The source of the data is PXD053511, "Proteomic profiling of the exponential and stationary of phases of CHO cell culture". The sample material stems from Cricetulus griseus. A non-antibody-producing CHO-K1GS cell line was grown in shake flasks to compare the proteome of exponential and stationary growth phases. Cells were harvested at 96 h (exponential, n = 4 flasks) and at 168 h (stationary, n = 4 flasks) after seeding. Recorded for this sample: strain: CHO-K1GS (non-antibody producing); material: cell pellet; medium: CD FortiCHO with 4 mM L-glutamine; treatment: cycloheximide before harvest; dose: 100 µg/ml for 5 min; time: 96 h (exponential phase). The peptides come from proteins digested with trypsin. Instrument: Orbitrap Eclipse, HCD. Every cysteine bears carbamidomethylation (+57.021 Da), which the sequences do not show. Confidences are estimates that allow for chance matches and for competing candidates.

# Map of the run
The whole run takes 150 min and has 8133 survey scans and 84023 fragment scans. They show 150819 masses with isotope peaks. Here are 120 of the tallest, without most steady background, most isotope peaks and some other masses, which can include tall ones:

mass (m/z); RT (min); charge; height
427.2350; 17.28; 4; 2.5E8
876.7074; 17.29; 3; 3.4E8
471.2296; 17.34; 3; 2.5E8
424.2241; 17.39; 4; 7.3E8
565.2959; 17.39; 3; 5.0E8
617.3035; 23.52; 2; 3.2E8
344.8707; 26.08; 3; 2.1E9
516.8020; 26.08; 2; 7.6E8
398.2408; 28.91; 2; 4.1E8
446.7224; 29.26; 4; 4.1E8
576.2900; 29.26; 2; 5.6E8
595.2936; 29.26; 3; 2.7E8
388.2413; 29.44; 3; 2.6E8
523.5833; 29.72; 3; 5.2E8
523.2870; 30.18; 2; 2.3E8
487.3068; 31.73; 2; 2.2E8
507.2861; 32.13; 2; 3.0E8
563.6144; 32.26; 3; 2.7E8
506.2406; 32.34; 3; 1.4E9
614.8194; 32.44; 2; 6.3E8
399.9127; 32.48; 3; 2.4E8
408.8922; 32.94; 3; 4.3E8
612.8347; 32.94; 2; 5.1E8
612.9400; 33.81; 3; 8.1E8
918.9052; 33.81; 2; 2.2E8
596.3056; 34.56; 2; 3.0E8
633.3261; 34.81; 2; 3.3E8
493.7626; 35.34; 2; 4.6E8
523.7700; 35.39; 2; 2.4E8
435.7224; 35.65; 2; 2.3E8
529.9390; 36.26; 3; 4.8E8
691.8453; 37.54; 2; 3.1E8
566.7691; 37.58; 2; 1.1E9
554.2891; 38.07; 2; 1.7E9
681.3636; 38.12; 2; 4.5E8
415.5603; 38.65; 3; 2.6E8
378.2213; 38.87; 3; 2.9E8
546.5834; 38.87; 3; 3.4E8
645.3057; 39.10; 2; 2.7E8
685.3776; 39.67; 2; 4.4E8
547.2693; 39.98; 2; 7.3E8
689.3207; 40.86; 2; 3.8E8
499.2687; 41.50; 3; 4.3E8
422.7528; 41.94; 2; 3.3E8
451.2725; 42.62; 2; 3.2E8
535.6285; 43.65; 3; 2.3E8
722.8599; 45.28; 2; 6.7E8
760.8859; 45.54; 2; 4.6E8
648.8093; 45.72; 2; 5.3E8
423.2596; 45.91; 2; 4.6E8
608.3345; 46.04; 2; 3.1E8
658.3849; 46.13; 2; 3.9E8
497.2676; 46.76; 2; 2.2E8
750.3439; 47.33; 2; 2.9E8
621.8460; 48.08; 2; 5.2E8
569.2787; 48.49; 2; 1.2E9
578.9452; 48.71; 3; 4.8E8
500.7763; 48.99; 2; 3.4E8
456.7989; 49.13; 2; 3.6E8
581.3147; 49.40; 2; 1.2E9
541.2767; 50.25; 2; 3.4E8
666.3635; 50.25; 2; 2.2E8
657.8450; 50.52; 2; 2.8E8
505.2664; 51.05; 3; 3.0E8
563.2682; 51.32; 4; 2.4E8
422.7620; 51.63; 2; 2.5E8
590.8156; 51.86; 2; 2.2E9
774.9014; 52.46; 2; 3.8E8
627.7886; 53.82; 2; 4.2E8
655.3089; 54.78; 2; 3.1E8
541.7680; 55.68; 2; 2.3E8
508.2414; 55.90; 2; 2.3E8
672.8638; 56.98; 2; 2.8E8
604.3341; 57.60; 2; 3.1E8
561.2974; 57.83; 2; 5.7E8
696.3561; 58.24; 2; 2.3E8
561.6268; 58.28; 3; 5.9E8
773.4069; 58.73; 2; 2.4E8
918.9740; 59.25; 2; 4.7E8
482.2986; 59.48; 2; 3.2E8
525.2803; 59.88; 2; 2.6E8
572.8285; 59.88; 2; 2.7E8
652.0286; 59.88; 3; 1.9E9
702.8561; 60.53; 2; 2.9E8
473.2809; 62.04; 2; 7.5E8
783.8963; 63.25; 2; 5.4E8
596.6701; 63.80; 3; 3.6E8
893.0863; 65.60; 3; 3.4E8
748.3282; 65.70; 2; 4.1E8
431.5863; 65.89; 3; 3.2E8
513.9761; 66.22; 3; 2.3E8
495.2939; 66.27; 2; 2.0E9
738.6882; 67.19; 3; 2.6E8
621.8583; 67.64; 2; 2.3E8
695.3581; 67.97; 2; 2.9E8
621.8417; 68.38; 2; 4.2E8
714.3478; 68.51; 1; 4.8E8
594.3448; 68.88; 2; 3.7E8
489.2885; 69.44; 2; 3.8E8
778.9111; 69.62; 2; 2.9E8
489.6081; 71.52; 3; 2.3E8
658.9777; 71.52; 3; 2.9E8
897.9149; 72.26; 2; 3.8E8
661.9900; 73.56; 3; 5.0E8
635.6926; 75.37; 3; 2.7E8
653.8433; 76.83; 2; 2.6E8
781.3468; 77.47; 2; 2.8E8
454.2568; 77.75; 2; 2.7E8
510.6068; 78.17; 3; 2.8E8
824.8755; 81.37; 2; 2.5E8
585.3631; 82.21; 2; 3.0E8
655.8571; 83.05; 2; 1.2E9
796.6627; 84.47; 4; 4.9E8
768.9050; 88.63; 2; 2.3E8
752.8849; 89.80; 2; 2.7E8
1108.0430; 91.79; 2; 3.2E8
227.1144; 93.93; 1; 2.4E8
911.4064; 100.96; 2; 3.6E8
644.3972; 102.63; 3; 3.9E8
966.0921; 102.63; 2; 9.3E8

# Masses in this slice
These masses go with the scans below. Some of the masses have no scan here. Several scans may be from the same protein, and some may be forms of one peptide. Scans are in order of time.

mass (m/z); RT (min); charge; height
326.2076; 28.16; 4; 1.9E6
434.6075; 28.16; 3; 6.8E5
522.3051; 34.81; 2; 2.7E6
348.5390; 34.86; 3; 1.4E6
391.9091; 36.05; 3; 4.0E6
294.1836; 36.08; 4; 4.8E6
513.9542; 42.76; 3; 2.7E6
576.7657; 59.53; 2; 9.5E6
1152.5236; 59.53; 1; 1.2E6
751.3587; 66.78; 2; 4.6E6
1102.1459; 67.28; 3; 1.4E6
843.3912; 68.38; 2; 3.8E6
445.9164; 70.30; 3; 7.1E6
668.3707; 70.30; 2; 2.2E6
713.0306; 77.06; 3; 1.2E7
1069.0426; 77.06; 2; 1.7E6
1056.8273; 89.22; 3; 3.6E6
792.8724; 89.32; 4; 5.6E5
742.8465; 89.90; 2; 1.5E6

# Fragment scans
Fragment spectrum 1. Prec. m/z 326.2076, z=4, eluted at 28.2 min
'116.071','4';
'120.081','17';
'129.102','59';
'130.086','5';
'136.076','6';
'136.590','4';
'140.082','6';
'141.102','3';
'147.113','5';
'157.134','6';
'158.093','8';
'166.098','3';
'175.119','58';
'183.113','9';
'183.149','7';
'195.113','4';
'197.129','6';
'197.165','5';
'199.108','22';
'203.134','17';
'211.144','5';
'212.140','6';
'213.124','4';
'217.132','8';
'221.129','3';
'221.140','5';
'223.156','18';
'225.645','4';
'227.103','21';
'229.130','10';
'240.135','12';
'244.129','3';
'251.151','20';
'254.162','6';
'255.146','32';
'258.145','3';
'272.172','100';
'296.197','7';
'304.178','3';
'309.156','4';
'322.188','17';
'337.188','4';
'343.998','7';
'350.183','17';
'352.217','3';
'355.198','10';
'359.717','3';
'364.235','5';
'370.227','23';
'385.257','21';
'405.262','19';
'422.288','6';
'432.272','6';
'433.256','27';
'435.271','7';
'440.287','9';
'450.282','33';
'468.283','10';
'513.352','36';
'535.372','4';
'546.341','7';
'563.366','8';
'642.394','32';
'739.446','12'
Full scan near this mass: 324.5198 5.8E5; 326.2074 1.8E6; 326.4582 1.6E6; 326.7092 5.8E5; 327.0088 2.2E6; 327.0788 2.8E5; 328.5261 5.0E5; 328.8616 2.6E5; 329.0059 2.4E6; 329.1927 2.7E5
Ion assignments: {"175.119": "y1 +R", "272.172": "y2 +P", "136.590": "y2(2+)", "385.257": "y3 +L", "513.352": "y4 +K", "642.394": "y5 +E", "739.446": "y6 +P", "370.227": "y6(2+)", "450.282": "b4", "225.645": "b4(2+)", "563.366": "b5 +I", "158.093": "y1-NH3", "254.162": "y2-H2O", "255.146": "y2-NH3", "183.113": "b2-NH3", "296.197": "b3-NH3", "432.272": "b4-H2O", "433.256": "b4-NH3", "217.132": "b4-NH3(2+)", "546.341": "b5-NH3", "422.288": "a4", "535.372": "a5", "183.149": "internal-IP-CO", "199.108": "internal-PE-CO", "211.144": "internal-IP", "223.156": "internal-LH-CO", "227.103": "internal-PE", "240.135": "internal-EK-H2O", "251.151": "internal-LH", "258.145": "internal-EK", "322.188": "internal-ALH", "337.188": "internal-PEK-H2O", "355.198": "internal-PEK", "364.235": "internal-LHI", "435.271": "internal-ALHI", "468.283": "internal-IPEK"}
Peptide: KALHIPEKLPR (very high, 99%)

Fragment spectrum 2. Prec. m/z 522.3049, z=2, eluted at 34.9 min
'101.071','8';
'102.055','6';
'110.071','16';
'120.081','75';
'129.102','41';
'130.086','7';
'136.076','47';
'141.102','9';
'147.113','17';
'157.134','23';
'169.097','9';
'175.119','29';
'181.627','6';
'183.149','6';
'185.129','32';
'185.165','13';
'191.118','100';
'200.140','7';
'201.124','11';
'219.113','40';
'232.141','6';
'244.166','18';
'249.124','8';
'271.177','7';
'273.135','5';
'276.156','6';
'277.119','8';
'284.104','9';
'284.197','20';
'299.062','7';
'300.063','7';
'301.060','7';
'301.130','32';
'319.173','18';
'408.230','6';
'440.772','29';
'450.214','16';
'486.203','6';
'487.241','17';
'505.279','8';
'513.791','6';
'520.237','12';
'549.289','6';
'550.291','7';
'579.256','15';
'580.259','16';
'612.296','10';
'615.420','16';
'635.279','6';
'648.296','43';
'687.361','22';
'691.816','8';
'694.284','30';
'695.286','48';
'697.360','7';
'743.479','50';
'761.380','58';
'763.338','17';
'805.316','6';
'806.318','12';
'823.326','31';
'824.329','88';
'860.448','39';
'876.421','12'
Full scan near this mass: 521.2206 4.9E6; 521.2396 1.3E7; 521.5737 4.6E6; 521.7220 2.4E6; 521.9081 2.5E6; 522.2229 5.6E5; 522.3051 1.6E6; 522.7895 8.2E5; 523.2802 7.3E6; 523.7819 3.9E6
Ion assignments: {"175.119": "y1 +R", "615.420": "y5", "743.479": "y6 +Q", "440.772": "y7(2+) +H", "301.130": "b2 +YH", "271.177": "y2-NH3", "273.135": "a2", "513.791": "prec-NH3(2+)", "101.071": "immonium Q", "110.071": "immonium H", "136.076": "immonium Y"}
Peptide: YHQTLLLR (very high, 99%)
Likely co-fragmented peptide: AFEDEMSGR, charge 2, m/z 521.22; its peaks: b2 219.113, y2 232.141, y3 319.173, y4 450.214, y5 579.256, y6 694.284, y7 823.326

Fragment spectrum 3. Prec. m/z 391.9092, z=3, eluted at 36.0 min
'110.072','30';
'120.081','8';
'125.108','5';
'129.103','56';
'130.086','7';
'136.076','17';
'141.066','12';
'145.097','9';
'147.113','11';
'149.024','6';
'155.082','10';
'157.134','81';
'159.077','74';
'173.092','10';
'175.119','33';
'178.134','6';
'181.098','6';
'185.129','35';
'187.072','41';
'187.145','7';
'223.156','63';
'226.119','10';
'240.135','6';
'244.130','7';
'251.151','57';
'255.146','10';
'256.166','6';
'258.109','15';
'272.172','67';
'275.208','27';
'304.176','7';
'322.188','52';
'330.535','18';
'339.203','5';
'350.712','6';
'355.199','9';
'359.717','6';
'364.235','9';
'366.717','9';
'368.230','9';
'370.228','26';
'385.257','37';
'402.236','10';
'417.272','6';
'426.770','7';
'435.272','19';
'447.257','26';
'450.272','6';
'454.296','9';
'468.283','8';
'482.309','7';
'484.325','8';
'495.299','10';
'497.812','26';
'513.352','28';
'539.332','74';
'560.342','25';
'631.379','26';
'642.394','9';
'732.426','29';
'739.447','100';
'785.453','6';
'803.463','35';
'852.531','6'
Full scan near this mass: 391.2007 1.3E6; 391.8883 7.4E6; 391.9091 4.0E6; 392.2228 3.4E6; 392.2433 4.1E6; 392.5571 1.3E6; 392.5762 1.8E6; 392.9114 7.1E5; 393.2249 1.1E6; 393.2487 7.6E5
Relative to scan 1, this peptide measures about 128.10 Da lighter. Shared peaks include that scan's y1, y2, y3, y4, y5, y6 and y6(2+). Moved by the same mass: that scan's b4 to 322.188 (b3 here), b5 to 435.272 (b4 here).
Ion assignments: {"175.119": "y1 +R", "272.172": "y2 +P", "385.257": "y3 +L", "513.352": "y4 +K", "642.394": "y5 +E", "739.447": "y6 +P", "370.228": "y6(2+)", "852.531": "y7 +I", "426.770": "y7(2+)", "495.299": "y8(2+) +H", "330.535": "y8(3+)", "185.129": "b2 +AL", "322.188": "b3 +H", "435.272": "b4 +I", "255.146": "y2-NH3", "368.230": "y3-NH3", "304.176": "b3-H2O", "157.134": "a2", "223.156": "internal-LH-CO", "251.151": "internal-LH", "355.199": "internal-PEK", "364.235": "internal-LHI", "468.283": "internal-IPEK", "110.072": "immonium H"}
Peptide: ALHIPEKLPR (very high, 99%)
Likely co-fragmented peptide: DAALATALGDKK, charge 3, m/z 391.89; its peaks: y1 147.113, b2 187.072, b3 258.109, y2 275.208, y4 447.257, y5 560.342, y6 631.379, y7 732.426, y8 803.463

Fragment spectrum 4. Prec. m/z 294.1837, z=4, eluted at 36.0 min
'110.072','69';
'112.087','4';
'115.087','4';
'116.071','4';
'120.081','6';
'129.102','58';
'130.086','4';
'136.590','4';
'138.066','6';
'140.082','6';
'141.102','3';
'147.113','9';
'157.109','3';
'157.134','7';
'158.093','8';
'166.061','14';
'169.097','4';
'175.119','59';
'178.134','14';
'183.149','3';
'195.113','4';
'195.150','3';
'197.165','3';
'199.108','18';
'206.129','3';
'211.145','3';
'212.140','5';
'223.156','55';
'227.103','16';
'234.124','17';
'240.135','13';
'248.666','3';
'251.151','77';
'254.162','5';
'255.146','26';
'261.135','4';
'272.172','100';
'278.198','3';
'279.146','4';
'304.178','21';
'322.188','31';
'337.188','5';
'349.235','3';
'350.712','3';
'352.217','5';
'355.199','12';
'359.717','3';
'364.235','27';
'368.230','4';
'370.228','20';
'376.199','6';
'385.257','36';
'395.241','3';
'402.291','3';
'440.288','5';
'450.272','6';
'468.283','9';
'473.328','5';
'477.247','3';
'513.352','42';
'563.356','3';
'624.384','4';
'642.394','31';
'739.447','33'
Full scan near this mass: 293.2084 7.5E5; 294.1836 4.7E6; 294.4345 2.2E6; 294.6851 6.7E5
The same neutral mass as scan 3, in a different charge state and at about the same time. Shared peaks include scan 3's b3, y1, y2, y3, y4, y5, y6 and y6(2+).
Ion assignments: {"175.119": "y1 +R", "272.172": "y2 +P", "136.590": "y2(2+)", "385.257": "y3 +L", "513.352": "y4 +K", "642.394": "y5 +E", "739.447": "y6 +P", "370.228": "y6(2+)", "368.230": "y9(3+) +LHI", "322.188": "b3 +ALH", "157.109": "y1-H2O", "158.093": "y1-NH3", "254.162": "y2-H2O", "255.146": "y2-NH3", "248.666": "y4-NH3(2+)", "624.384": "y5-H2O", "304.178": "b3-H2O", "157.134": "a2", "183.149": "internal-IP-CO", "199.108": "internal-PE-CO", "211.145": "internal-IP", "223.156": "internal-LH-CO", "227.103": "internal-PE", "251.151": "internal-LH", "337.188": "internal-PEK-H2O", "355.199": "internal-PEK", "364.235": "internal-LHI", "468.283": "internal-IPEK", "477.247": "internal-HIPE", "110.072": "immonium H", "112.087": "immonium R-NH3"}
Peptide: ALHIPEKLPR (very high, 99%)

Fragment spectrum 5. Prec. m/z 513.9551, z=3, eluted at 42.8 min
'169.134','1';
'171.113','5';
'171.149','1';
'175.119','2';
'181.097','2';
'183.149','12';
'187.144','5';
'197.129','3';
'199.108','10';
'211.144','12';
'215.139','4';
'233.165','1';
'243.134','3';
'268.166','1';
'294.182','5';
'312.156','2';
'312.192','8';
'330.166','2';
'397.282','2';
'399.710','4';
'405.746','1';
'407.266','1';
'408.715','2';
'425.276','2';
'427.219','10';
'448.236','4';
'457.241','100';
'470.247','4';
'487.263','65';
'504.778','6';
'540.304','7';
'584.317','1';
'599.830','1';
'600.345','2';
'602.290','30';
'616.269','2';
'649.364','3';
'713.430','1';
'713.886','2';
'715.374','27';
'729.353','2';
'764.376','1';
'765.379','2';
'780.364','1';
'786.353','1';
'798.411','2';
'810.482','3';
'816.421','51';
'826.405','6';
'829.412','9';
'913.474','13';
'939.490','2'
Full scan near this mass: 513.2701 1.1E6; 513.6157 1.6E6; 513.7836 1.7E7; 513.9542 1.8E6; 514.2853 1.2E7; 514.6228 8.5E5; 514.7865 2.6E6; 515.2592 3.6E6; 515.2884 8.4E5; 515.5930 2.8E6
Ion assignments: {"175.119": "y1 +R", "829.412": "y6", "599.830": "y9(2+) +LQK", "649.364": "y10(2+) +V", "713.886": "y11(2+) +E", "243.134": "b2 +IE", "215.139": "a2"}
Peptide: IEVLQKPFICHR (high, 85%)
Likely co-fragmented peptide: LPTIDPNTR, charge 2, m/z 513.78; its peaks: b2 211.144, b3 312.192, b4 425.276, y4 487.263, b5 540.304, y5 602.290, y6 715.374, y7 816.421, y8 913.474

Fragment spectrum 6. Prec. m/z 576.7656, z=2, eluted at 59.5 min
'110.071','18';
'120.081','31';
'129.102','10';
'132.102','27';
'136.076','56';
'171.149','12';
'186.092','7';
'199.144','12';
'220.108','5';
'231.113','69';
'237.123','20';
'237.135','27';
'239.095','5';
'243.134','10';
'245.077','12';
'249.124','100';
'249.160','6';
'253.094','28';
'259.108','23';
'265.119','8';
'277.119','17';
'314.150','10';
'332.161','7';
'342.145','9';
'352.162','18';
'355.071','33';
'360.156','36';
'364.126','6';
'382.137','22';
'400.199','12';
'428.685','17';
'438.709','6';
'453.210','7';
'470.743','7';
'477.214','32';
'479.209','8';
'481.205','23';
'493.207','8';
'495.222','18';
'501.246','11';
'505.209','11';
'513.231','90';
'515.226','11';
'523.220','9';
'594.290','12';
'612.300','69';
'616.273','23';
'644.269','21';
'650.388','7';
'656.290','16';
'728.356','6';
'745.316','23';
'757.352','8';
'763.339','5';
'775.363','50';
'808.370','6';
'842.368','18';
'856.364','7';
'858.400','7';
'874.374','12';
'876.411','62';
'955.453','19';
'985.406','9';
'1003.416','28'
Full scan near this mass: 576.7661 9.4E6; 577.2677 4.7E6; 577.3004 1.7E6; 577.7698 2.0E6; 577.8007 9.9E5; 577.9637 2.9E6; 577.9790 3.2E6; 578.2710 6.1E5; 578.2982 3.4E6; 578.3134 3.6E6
Ion assignments: {"132.102": "y1 +L", "513.231": "y4 +HDE", "612.300": "y5 +V", "775.363": "y6 +Y", "876.411": "y7 +T", "438.709": "y7(2+)", "277.119": "b2 +EF", "243.134": "y2-H2O", "495.222": "y4-H2O", "594.290": "y5-H2O", "757.352": "y6-H2O", "858.400": "y7-H2O", "259.108": "b2-H2O", "360.156": "b3-H2O", "523.220": "b4-H2O", "874.374": "b7-H2O", "1003.416": "b8-H2O", "249.124": "a2", "237.123": "internal-TY-CO", "237.135": "internal-VH", "245.077": "internal-DE", "253.094": "internal-HD", "265.119": "internal-TY", "352.162": "internal-VHD", "364.126": "internal-HDE-H2O", "382.137": "internal-HDE", "400.199": "internal-YVH", "481.205": "internal-VHDE", "501.246": "internal-TYVH", "515.226": "internal-YVHD", "110.071": "immonium H", "120.081": "immonium F", "136.076": "immonium Y"}
Peptide: EFTYVHDEL (very high, 99%)

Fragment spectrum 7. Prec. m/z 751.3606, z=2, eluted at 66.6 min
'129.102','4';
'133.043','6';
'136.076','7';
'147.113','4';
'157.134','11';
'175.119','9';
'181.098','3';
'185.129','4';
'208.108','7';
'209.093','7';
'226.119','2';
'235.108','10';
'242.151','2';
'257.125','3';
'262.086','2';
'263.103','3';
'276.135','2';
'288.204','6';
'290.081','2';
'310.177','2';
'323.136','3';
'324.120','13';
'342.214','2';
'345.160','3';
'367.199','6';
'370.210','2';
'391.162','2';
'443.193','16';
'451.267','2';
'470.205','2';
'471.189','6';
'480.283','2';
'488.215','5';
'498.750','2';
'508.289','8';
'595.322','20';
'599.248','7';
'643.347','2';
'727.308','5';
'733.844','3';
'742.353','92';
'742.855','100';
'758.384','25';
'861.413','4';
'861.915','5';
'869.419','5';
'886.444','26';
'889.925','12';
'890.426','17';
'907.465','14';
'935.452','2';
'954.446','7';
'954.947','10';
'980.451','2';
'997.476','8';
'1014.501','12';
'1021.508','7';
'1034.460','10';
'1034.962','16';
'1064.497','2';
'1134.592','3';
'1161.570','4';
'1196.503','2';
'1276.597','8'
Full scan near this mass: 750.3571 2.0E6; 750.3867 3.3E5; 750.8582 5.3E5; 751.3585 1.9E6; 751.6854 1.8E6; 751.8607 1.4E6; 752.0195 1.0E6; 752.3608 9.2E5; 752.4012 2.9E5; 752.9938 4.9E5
Ion assignments: {"175.119": "y1 +R", "288.204": "y2 +L", "451.267": "y3 +Y", "508.289": "y4 +G", "595.322": "y5 +S", "758.384": "y6 +Y", "886.444": "y7 +Q", "1014.501": "y8 +Q", "1161.570": "y9 +F", "1276.597": "y10 +D", "226.119": "b2 +QP", "488.215": "b4 +DF", "869.419": "y7-NH3", "997.476": "y8-NH3", "498.750": "y8-H2O(2+)", "208.108": "b2-H2O", "209.093": "b2-NH3", "323.136": "b3-H2O", "324.120": "b3-NH3", "470.205": "b4-H2O", "471.189": "b4-NH3", "599.248": "b5-NH3", "727.308": "b6-NH3", "1196.503": "b10-H2O", "742.353": "prec-H2O(2+)", "235.108": "internal-DF-CO", "257.125": "internal-QQ", "263.103": "internal-DF", "276.135": "internal-FQ", "391.162": "internal-DFQ", "136.076": "immonium Y", "742.855": "prec-H2O(2+) isotope"}
Peptide: QPDFQQYSGYLR (very high, 99%)

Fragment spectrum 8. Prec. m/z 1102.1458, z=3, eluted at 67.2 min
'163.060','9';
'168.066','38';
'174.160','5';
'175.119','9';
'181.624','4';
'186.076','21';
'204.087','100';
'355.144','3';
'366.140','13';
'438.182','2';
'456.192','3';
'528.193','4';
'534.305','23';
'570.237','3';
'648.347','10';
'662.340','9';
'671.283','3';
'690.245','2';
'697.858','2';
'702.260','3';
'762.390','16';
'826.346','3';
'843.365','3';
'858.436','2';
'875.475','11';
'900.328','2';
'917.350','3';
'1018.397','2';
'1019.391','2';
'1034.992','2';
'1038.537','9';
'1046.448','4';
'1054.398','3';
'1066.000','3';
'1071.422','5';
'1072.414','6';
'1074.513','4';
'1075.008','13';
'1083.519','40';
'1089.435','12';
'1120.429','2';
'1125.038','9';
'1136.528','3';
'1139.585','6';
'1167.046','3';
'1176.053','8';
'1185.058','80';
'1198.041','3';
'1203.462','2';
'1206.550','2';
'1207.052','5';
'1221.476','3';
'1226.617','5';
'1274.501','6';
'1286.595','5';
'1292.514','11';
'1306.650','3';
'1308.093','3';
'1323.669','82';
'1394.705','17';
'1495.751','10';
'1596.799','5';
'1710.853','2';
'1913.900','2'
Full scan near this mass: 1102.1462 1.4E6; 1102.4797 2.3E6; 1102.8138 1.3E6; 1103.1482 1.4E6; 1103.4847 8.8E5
Ion assignments: {"175.119": "y1 +R", "534.305": "y4 +PYV", "648.347": "y5 +N", "762.390": "y6 +N", "875.475": "y7 +L", "1038.537": "y8 +Y", "1139.585": "y9 +T", "1226.617": "y10 +S", "1323.669": "y11 +P", "662.340": "y11(2+)", "1394.705": "y12 +A", "697.858": "y12(2+)", "1495.751": "y13 +T", "1596.799": "y14 +T", "1710.853": "y15 +N", "1034.992": "y18(2+) +PCT", "1083.519": "y19(2+) +P", "702.260": "b6", "917.350": "b8 +NT", "1018.397": "b9 +T", "1089.435": "b10 +A", "1306.650": "y11-NH3", "1074.513": "y19-H2O(2+)", "1075.008": "y19-NH3(2+)", "900.328": "b8-NH3", "1071.422": "b10-H2O", "1072.414": "b10-NH3", "168.066": "oxonium HexNAc-2H2O", "186.076": "oxonium HexNAc-H2O", "204.087": "oxonium HexNAc", "366.140": "oxonium HexHexNAc", "528.193": "oxonium Hex2HexNAc", "1206.550": "Y0(2+)", "1308.093": "Y1(2+)", "355.144": "internal-PPC", "456.192": "internal-PPCT", "570.237": "internal-PPCTN", "671.283": "internal-PPCTNT", "1207.052": "Y0(2+) isotope"}
Peptide: MDPPCTN[+892.3172]TTAPSTYLNNPYVR (high, 90%)

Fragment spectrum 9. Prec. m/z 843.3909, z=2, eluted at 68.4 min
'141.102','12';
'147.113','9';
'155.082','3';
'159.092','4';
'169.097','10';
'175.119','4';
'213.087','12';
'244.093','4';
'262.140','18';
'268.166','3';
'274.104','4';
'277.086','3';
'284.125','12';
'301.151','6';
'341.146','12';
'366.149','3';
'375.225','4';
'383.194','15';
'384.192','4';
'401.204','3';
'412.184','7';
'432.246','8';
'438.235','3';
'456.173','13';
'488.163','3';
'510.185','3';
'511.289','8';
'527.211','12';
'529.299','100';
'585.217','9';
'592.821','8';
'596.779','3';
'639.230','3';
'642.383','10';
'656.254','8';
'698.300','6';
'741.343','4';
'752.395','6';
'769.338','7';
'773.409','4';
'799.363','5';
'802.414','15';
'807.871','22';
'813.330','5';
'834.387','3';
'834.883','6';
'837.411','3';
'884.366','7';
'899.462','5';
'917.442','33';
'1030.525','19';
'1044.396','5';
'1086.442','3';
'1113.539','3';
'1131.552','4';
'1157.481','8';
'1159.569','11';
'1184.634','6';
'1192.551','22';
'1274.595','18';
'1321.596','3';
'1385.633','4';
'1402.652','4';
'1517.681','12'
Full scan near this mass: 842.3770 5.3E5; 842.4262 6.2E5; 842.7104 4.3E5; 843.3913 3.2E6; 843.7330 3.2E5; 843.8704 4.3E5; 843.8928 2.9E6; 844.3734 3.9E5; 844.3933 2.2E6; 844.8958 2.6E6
Ion assignments: {"147.113": "y1 +K", "262.140": "y2 +D", "375.225": "y3 +L", "432.246": "y4 +G", "529.299": "y5 +P", "642.383": "y6 +L", "802.414": "y7 +C", "917.442": "y8 +D", "1030.525": "y9 +I", "1159.569": "y10 +E", "1274.595": "y11 +D", "1402.652": "y12 +Q", "1517.681": "y13 +D", "807.871": "y14(2+) +P", "169.097": "b2 +AP", "284.125": "b3 +D", "412.184": "b4 +Q", "527.211": "b5 +D", "656.254": "b6 +E", "769.338": "b7 +I", "884.366": "b8 +D", "1044.396": "b9 +C", "1157.481": "b10 +L", "511.289": "y5-H2O", "1385.633": "y12-NH3", "799.363": "y14-NH3(2+)", "510.185": "b5-NH3", "639.230": "b6-NH3", "141.102": "a2", "741.343": "a7", "834.387": "prec-H2O(2+)", "834.883": "prec-NH3(2+)", "155.082": "internal-PG", "213.087": "internal-PD", "244.093": "internal-DQ", "268.166": "internal-LPG", "341.146": "internal-PDQ", "383.194": "internal-PGLD", "456.173": "internal-PDQD", "488.163": "internal-DQDE", "585.217": "internal-PDQDE", "698.300": "internal-PDQDEI"}
Peptide: APDQDEIDCLPGLDK (very high, 99%)

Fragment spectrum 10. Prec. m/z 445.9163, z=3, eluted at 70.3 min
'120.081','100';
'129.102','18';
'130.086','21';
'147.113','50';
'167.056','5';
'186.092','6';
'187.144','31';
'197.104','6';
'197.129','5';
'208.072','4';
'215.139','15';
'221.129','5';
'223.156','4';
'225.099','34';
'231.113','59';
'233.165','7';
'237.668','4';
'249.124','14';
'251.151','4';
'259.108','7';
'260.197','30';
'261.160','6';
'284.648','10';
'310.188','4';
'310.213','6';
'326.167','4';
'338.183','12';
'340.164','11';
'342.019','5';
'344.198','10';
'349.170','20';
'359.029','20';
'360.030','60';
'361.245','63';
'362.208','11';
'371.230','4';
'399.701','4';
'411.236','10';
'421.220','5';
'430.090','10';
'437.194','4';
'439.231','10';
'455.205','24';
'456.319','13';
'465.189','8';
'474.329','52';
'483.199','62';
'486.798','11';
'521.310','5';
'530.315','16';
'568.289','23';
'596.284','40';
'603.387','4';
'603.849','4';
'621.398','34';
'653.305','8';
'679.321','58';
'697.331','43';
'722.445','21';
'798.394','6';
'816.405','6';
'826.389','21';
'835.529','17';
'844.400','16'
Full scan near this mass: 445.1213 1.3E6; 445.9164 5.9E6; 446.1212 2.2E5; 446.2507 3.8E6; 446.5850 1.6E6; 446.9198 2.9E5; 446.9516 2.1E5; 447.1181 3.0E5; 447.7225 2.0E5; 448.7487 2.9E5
Ion assignments: {"147.113": "y1 +K", "260.197": "y2 +I", "361.245": "y3 +T", "474.329": "y4 +L", "237.668": "y4(2+)", "621.398": "y5 +F", "722.445": "y6 +T", "835.529": "y7 +I", "486.798": "y8(2+) +H", "530.315": "y9(2+) +S", "603.849": "y10(2+) +F", "129.102": "y1-H2O", "130.086": "y1-NH3", "456.319": "y4-H2O", "603.387": "y5-H2O", "521.310": "y9-H2O(2+)", "259.108": "b2-H2O", "483.199": "b4-H2O", "596.284": "b5-H2O", "697.331": "b6-H2O", "349.170": "b6-H2O(2+)", "844.400": "b7-H2O", "249.124": "a2", "187.144": "internal-IT-CO", "197.104": "internal-SH-CO", "197.129": "internal-IT-H2O", "215.139": "internal-IT", "223.156": "internal-HI-CO", "225.099": "internal-SH", "233.165": "internal-FL-CO", "251.151": "internal-HI", "261.160": "internal-FL", "338.183": "internal-SHI", "344.198": "internal-ITF-H2O", "362.208": "internal-ITF", "439.231": "internal-SHIT", "120.081": "immonium F"}
Peptide: EFSHITFLTIK (very high, 99%)

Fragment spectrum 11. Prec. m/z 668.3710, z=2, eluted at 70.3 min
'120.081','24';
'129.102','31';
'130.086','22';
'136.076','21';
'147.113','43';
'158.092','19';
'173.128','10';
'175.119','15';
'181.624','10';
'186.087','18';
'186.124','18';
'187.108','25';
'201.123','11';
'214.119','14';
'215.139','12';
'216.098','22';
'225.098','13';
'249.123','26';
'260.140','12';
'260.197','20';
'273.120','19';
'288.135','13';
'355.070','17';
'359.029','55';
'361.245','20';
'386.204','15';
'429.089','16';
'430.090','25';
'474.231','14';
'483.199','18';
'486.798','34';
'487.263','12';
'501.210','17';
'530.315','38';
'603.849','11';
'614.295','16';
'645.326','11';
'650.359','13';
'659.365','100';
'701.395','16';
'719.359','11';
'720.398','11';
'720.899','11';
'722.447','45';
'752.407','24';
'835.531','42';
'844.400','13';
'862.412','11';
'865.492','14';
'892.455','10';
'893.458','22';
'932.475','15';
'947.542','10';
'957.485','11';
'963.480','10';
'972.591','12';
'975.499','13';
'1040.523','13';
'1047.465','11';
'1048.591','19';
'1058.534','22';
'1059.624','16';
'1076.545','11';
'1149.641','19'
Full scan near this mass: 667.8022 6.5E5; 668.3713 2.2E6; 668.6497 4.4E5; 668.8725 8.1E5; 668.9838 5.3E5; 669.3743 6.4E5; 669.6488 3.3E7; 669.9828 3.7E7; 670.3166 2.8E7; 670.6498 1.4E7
Same neutral mass as scan 10, in a different charge state and at about the same time. Recurring here: scan 10's y1, y2, y3, y6, y7, y8(2+), y9(2+) and y10(2+).
Ion assignments: {"147.113": "y1 +K", "260.197": "y2 +I", "361.245": "y3 +T", "722.447": "y6 +TFL", "835.531": "y7 +I", "972.591": "y8 +H", "486.798": "y8(2+)", "1059.624": "y9 +S", "530.315": "y9(2+)", "603.849": "y10(2+) +F", "501.210": "b4", "614.295": "b5 +I", "862.412": "b7 +TF", "975.499": "b8 +L", "1076.545": "b9 +T", "129.102": "y1-H2O", "130.086": "y1-NH3", "483.199": "b4-H2O", "844.400": "b7-H2O", "957.485": "b8-H2O", "1058.534": "b9-H2O", "249.123": "a2", "659.365": "prec-H2O(2+)", "215.139": "internal-IT", "225.098": "internal-SH", "120.081": "immonium F"}
Peptide: EFSHITFLTIK (very high, 99%)

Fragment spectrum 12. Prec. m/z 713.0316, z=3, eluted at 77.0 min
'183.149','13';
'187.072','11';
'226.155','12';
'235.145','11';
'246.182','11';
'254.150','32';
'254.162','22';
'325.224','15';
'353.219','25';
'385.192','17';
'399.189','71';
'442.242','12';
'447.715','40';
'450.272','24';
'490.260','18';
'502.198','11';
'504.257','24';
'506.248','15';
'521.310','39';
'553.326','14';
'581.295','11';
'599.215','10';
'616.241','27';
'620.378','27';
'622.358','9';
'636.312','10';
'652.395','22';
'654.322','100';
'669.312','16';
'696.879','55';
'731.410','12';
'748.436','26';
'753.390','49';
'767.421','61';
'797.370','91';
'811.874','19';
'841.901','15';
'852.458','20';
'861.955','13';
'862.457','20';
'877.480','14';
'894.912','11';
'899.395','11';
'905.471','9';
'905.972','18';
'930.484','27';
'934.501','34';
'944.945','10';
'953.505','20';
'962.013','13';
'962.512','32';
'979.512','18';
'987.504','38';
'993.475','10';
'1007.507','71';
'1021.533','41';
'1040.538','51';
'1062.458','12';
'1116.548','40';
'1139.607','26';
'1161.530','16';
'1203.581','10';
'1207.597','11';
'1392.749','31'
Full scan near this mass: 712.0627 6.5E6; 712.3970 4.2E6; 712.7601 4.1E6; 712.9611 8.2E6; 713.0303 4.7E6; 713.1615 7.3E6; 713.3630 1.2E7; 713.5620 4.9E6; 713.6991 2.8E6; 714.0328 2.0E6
Ion assignments: {"246.182": "y2 +VK", "450.272": "y4 +GF", "521.310": "y5 +A", "620.378": "y6 +V", "748.436": "y7 +Q", "877.480": "y8 +E", "934.501": "y9 +G", "1021.533": "y10 +S", "1207.597": "y12 +GE", "254.162": "b2 +RP", "553.326": "b4 +WL", "652.395": "b5 +V", "767.421": "b6 +D", "930.484": "b7 +Y", "987.504": "b8 +G", "1116.548": "b9 +E", "1203.581": "b10 +S", "731.410": "y7-NH3"}
Peptide: RPWLVDYGESGEQVAGFVK (very high, 99%)
Likely co-fragmented peptide: RPHDYQPLPGMSENPSVYVPGVVSTVVPDSAHK, charge 5, m/z 712.76; its peaks: y4 442.242, b4 506.248, y6 654.322, b5 669.312, y7 753.390, b6 797.370, y8 852.458, y9 953.505, b8 1007.507, y10 1040.538, y11 1139.607, y14 1392.749

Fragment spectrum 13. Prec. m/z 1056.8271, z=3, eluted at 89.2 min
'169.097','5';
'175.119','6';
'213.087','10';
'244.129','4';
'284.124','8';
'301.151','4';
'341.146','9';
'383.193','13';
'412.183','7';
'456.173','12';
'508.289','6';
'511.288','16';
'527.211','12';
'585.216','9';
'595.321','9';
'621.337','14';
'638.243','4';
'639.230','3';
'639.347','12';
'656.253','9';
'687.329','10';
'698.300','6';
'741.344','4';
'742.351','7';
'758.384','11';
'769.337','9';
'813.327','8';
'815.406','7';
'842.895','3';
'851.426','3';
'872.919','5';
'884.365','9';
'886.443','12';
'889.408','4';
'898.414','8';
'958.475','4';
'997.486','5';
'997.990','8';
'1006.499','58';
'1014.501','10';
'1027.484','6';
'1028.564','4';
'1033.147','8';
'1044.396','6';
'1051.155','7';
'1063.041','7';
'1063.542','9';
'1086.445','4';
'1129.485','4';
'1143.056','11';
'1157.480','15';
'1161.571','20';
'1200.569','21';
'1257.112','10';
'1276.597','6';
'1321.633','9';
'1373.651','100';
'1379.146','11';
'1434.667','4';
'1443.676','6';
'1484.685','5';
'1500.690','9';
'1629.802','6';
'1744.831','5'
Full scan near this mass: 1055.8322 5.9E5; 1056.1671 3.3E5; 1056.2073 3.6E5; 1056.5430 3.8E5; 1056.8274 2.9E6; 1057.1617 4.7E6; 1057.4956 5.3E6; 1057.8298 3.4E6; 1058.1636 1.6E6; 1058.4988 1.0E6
Against scan 9, this peptide measures about 1482.69 Da heavier. Recurring here: that scan's b3, b4, b5, b6, b7, b8, b9 and b10. Shifted by that mass: that scan's y1 to 1629.802 (y13 here), y2 to 1744.831 (y14 here).
Ion assignments: {"175.119": "y1 +R", "508.289": "y4 +GYL", "595.321": "y5 +S", "758.384": "y6 +Y", "886.443": "y7 +Q", "1014.501": "y8 +Q", "1161.571": "y9 +F", "1276.597": "y10 +D", "1373.651": "y11 +P", "687.329": "y11(2+)", "1629.802": "y13 +KQ", "815.406": "y13(2+)", "1744.831": "y14 +D", "872.919": "y14(2+)", "1006.499": "y17(2+) +PGL", "1063.041": "y18(2+) +L", "1143.056": "y19(2+) +C", "1200.569": "y20(2+) +D", "1257.112": "y21(2+) +I", "1321.633": "y22(2+) +E", "1379.146": "y23(2+) +D", "1500.690": "y25(2+) +DQ", "1033.147": "y26(3+) +P", "169.097": "b2 +AP", "284.124": "b3 +D", "412.183": "b4 +Q", "527.211": "b5 +D", "656.253": "b6 +E", "769.337": "b7 +I", "884.365": "b8 +D", "1044.396": "b9 +C", "1157.480": "b10 +L", "898.414": "b16(2+)", "1484.685": "y12-NH3", "742.351": "y12-H2O(2+)", "997.990": "y17-NH3(2+)", "1434.667": "y24-NH3(2+)", "638.243": "b6-H2O", "639.230": "b6-NH3", "889.408": "b16-H2O(2+)", "741.344": "a7", "1129.485": "a10", "1051.155": "prec-NH3(3+)", "213.087": "internal-PD", "244.129": "internal-DK", "341.146": "internal-PDQ", "383.193": "internal-PGLD", "456.173": "internal-PDQD", "511.288": "internal-PGLDK", "585.216": "internal-PDQDE", "639.347": "internal-PGLDKQ", "698.300": "internal-PDQDEI", "1063.542": "y18(2+) isotope"}
Peptide: APDQDEIDCLPGLDKQPDFQQYSGYLR (very high, 99%)

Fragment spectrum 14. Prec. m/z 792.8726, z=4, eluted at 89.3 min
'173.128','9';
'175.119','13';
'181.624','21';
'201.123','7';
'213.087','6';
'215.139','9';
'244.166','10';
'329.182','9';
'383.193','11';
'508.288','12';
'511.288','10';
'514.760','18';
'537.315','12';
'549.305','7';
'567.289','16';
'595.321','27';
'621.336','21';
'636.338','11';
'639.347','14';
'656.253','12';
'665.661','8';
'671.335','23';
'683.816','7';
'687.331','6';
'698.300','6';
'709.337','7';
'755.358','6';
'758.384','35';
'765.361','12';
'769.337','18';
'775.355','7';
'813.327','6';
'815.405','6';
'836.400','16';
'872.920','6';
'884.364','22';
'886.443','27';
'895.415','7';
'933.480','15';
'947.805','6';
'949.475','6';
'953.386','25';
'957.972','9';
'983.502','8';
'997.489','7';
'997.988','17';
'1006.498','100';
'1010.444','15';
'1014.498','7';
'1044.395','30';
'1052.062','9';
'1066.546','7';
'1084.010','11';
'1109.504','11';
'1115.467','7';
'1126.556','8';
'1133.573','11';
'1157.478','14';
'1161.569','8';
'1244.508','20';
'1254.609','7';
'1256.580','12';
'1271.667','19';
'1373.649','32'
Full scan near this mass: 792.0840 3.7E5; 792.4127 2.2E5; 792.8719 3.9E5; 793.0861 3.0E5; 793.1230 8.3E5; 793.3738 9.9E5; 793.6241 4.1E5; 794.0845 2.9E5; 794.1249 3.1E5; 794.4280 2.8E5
The same neutral mass as scan 13, at another charge and at about the same time. Recurring here: that scan's y7, y8, y9, y11, y11(2+), y13(2+), y14(2+) and y17(2+).
Ion assignments: {"175.119": "y1 +R", "508.288": "y4 +GYL", "595.321": "y5 +S", "758.384": "y6 +Y", "886.443": "y7 +Q", "1014.498": "y8 +Q", "1161.569": "y9 +F", "1373.649": "y11 +PD", "687.331": "y11(2+)", "815.405": "y13(2+) +KQ", "872.920": "y14(2+) +D", "957.972": "y16(2+) +GL", "1006.498": "y17(2+) +P", "671.335": "y17(3+)", "656.253": "b6", "769.337": "b7 +I", "884.364": "b8 +D", "1044.395": "b9 +C", "1157.478": "b10 +L", "997.988": "y17-NH3(2+)", "213.087": "internal-PD", "383.193": "internal-PGLD", "511.288": "internal-PGLDK", "639.347": "internal-PGLDKQ", "698.300": "internal-PDQDEI"}
Peptide: APDQDEIDCLPGLDKQPDFQQYSGYLR (very high, 99%)

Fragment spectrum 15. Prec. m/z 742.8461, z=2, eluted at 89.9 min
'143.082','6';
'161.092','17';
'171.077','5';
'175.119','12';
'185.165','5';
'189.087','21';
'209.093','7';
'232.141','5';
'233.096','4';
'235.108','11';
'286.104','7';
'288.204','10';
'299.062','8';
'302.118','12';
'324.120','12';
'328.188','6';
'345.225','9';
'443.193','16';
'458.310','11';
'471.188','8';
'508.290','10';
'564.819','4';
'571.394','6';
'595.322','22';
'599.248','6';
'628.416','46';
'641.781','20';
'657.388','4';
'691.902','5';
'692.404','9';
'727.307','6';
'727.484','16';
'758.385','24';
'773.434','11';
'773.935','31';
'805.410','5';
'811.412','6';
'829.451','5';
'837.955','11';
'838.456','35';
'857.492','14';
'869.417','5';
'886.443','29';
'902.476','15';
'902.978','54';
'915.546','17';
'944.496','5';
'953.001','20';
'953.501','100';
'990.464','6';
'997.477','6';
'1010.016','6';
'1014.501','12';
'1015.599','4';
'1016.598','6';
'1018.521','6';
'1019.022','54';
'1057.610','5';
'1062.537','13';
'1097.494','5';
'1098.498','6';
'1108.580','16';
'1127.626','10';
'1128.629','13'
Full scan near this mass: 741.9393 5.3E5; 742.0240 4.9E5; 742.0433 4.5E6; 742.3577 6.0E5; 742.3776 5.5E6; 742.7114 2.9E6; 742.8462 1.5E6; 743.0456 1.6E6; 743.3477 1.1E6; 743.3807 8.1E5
Against scan 7, this peptide measures about 17.03 Da lighter. The peaks in common include that scan's y1, y2, y4, y5, y6, y7 and y8. Shifted by that mass: that scan's b2 to 209.093, b4 to 471.188.
Ion assignments: {"175.119": "y1 +R", "288.204": "y2 +L", "508.290": "y4 +GY", "595.322": "y5 +S", "758.385": "y6 +Y", "886.443": "y7 +Q", "1014.501": "y8 +Q", "209.093": "b2 +[-17.0265]-QP", "324.120": "b3 +D", "471.188": "b4 +F", "599.248": "b5 +Q", "727.307": "b6 +Q", "869.417": "y7-NH3", "997.477": "y8-NH3", "443.193": "a4"}
Peptide: [-17.0265]-QPDFQQYSGYLR (very high, 99%)
Likely co-fragmented peptide: TSMTEEYRVPDGMVGLIIGR, charge 3, m/z 742.04; its peaks: b2 189.087, y2 232.141, y3 345.225, y4 458.310, y5 571.394, y6 628.416, y7 727.484, y9 915.546, b9 1097.494, y11 1127.626

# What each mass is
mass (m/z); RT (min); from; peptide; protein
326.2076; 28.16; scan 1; KALHIPEKLPR; Ctsa
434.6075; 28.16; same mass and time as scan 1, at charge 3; KALHIPEKLPR; Ctsa
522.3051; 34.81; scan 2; YHQTLLLR; Ctsa
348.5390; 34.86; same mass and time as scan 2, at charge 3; YHQTLLLR; Ctsa
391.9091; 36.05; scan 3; ALHIPEKLPR; Ctsa
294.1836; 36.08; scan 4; ALHIPEKLPR; Ctsa
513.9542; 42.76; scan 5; IEVLQKPFICHR; Fkbp14
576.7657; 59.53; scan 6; EFTYVHDEL; Fkbp14
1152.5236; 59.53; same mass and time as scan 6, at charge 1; EFTYVHDEL; Fkbp14
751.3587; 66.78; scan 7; QPDFQQYSGYLR; Ctsa
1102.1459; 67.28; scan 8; MDPPCTN[+892.3172]TTAPSTYLNNPYVR; Ctsa
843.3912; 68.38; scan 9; APDQDEIDCLPGLDK; Ctsa
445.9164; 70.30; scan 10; EFSHITFLTIK; Ctsa
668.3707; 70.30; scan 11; EFSHITFLTIK; Ctsa
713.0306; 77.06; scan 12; RPWLVDYGESGEQVAGFVK; Ctsa
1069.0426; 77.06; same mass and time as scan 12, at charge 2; RPWLVDYGESGEQVAGFVK; Ctsa
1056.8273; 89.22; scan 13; APDQDEIDCLPGLDKQPDFQQYSGYLR; Ctsa
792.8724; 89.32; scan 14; APDQDEIDCLPGLDKQPDFQQYSGYLR; Ctsa
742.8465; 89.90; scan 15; [-17.0265]-QPDFQQYSGYLR; Ctsa

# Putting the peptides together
- Scans 1, 2, 3, 4, 7, 8, 9, 10, 11, 12, 13, 14 and 15: 9 peptides of Carboxypeptidase (Ctsa, A0A8C2MCT4). These scans cover residues 42-68, 326-333, 340-371 and 437-466 of its 493 residues.
- Scans 5 and 6: 2 peptides of peptidylprolyl isomerase (Fkbp14, A0A9J7KCM6). These scans cover residues 29-40 and 230-238 of its 238 residues.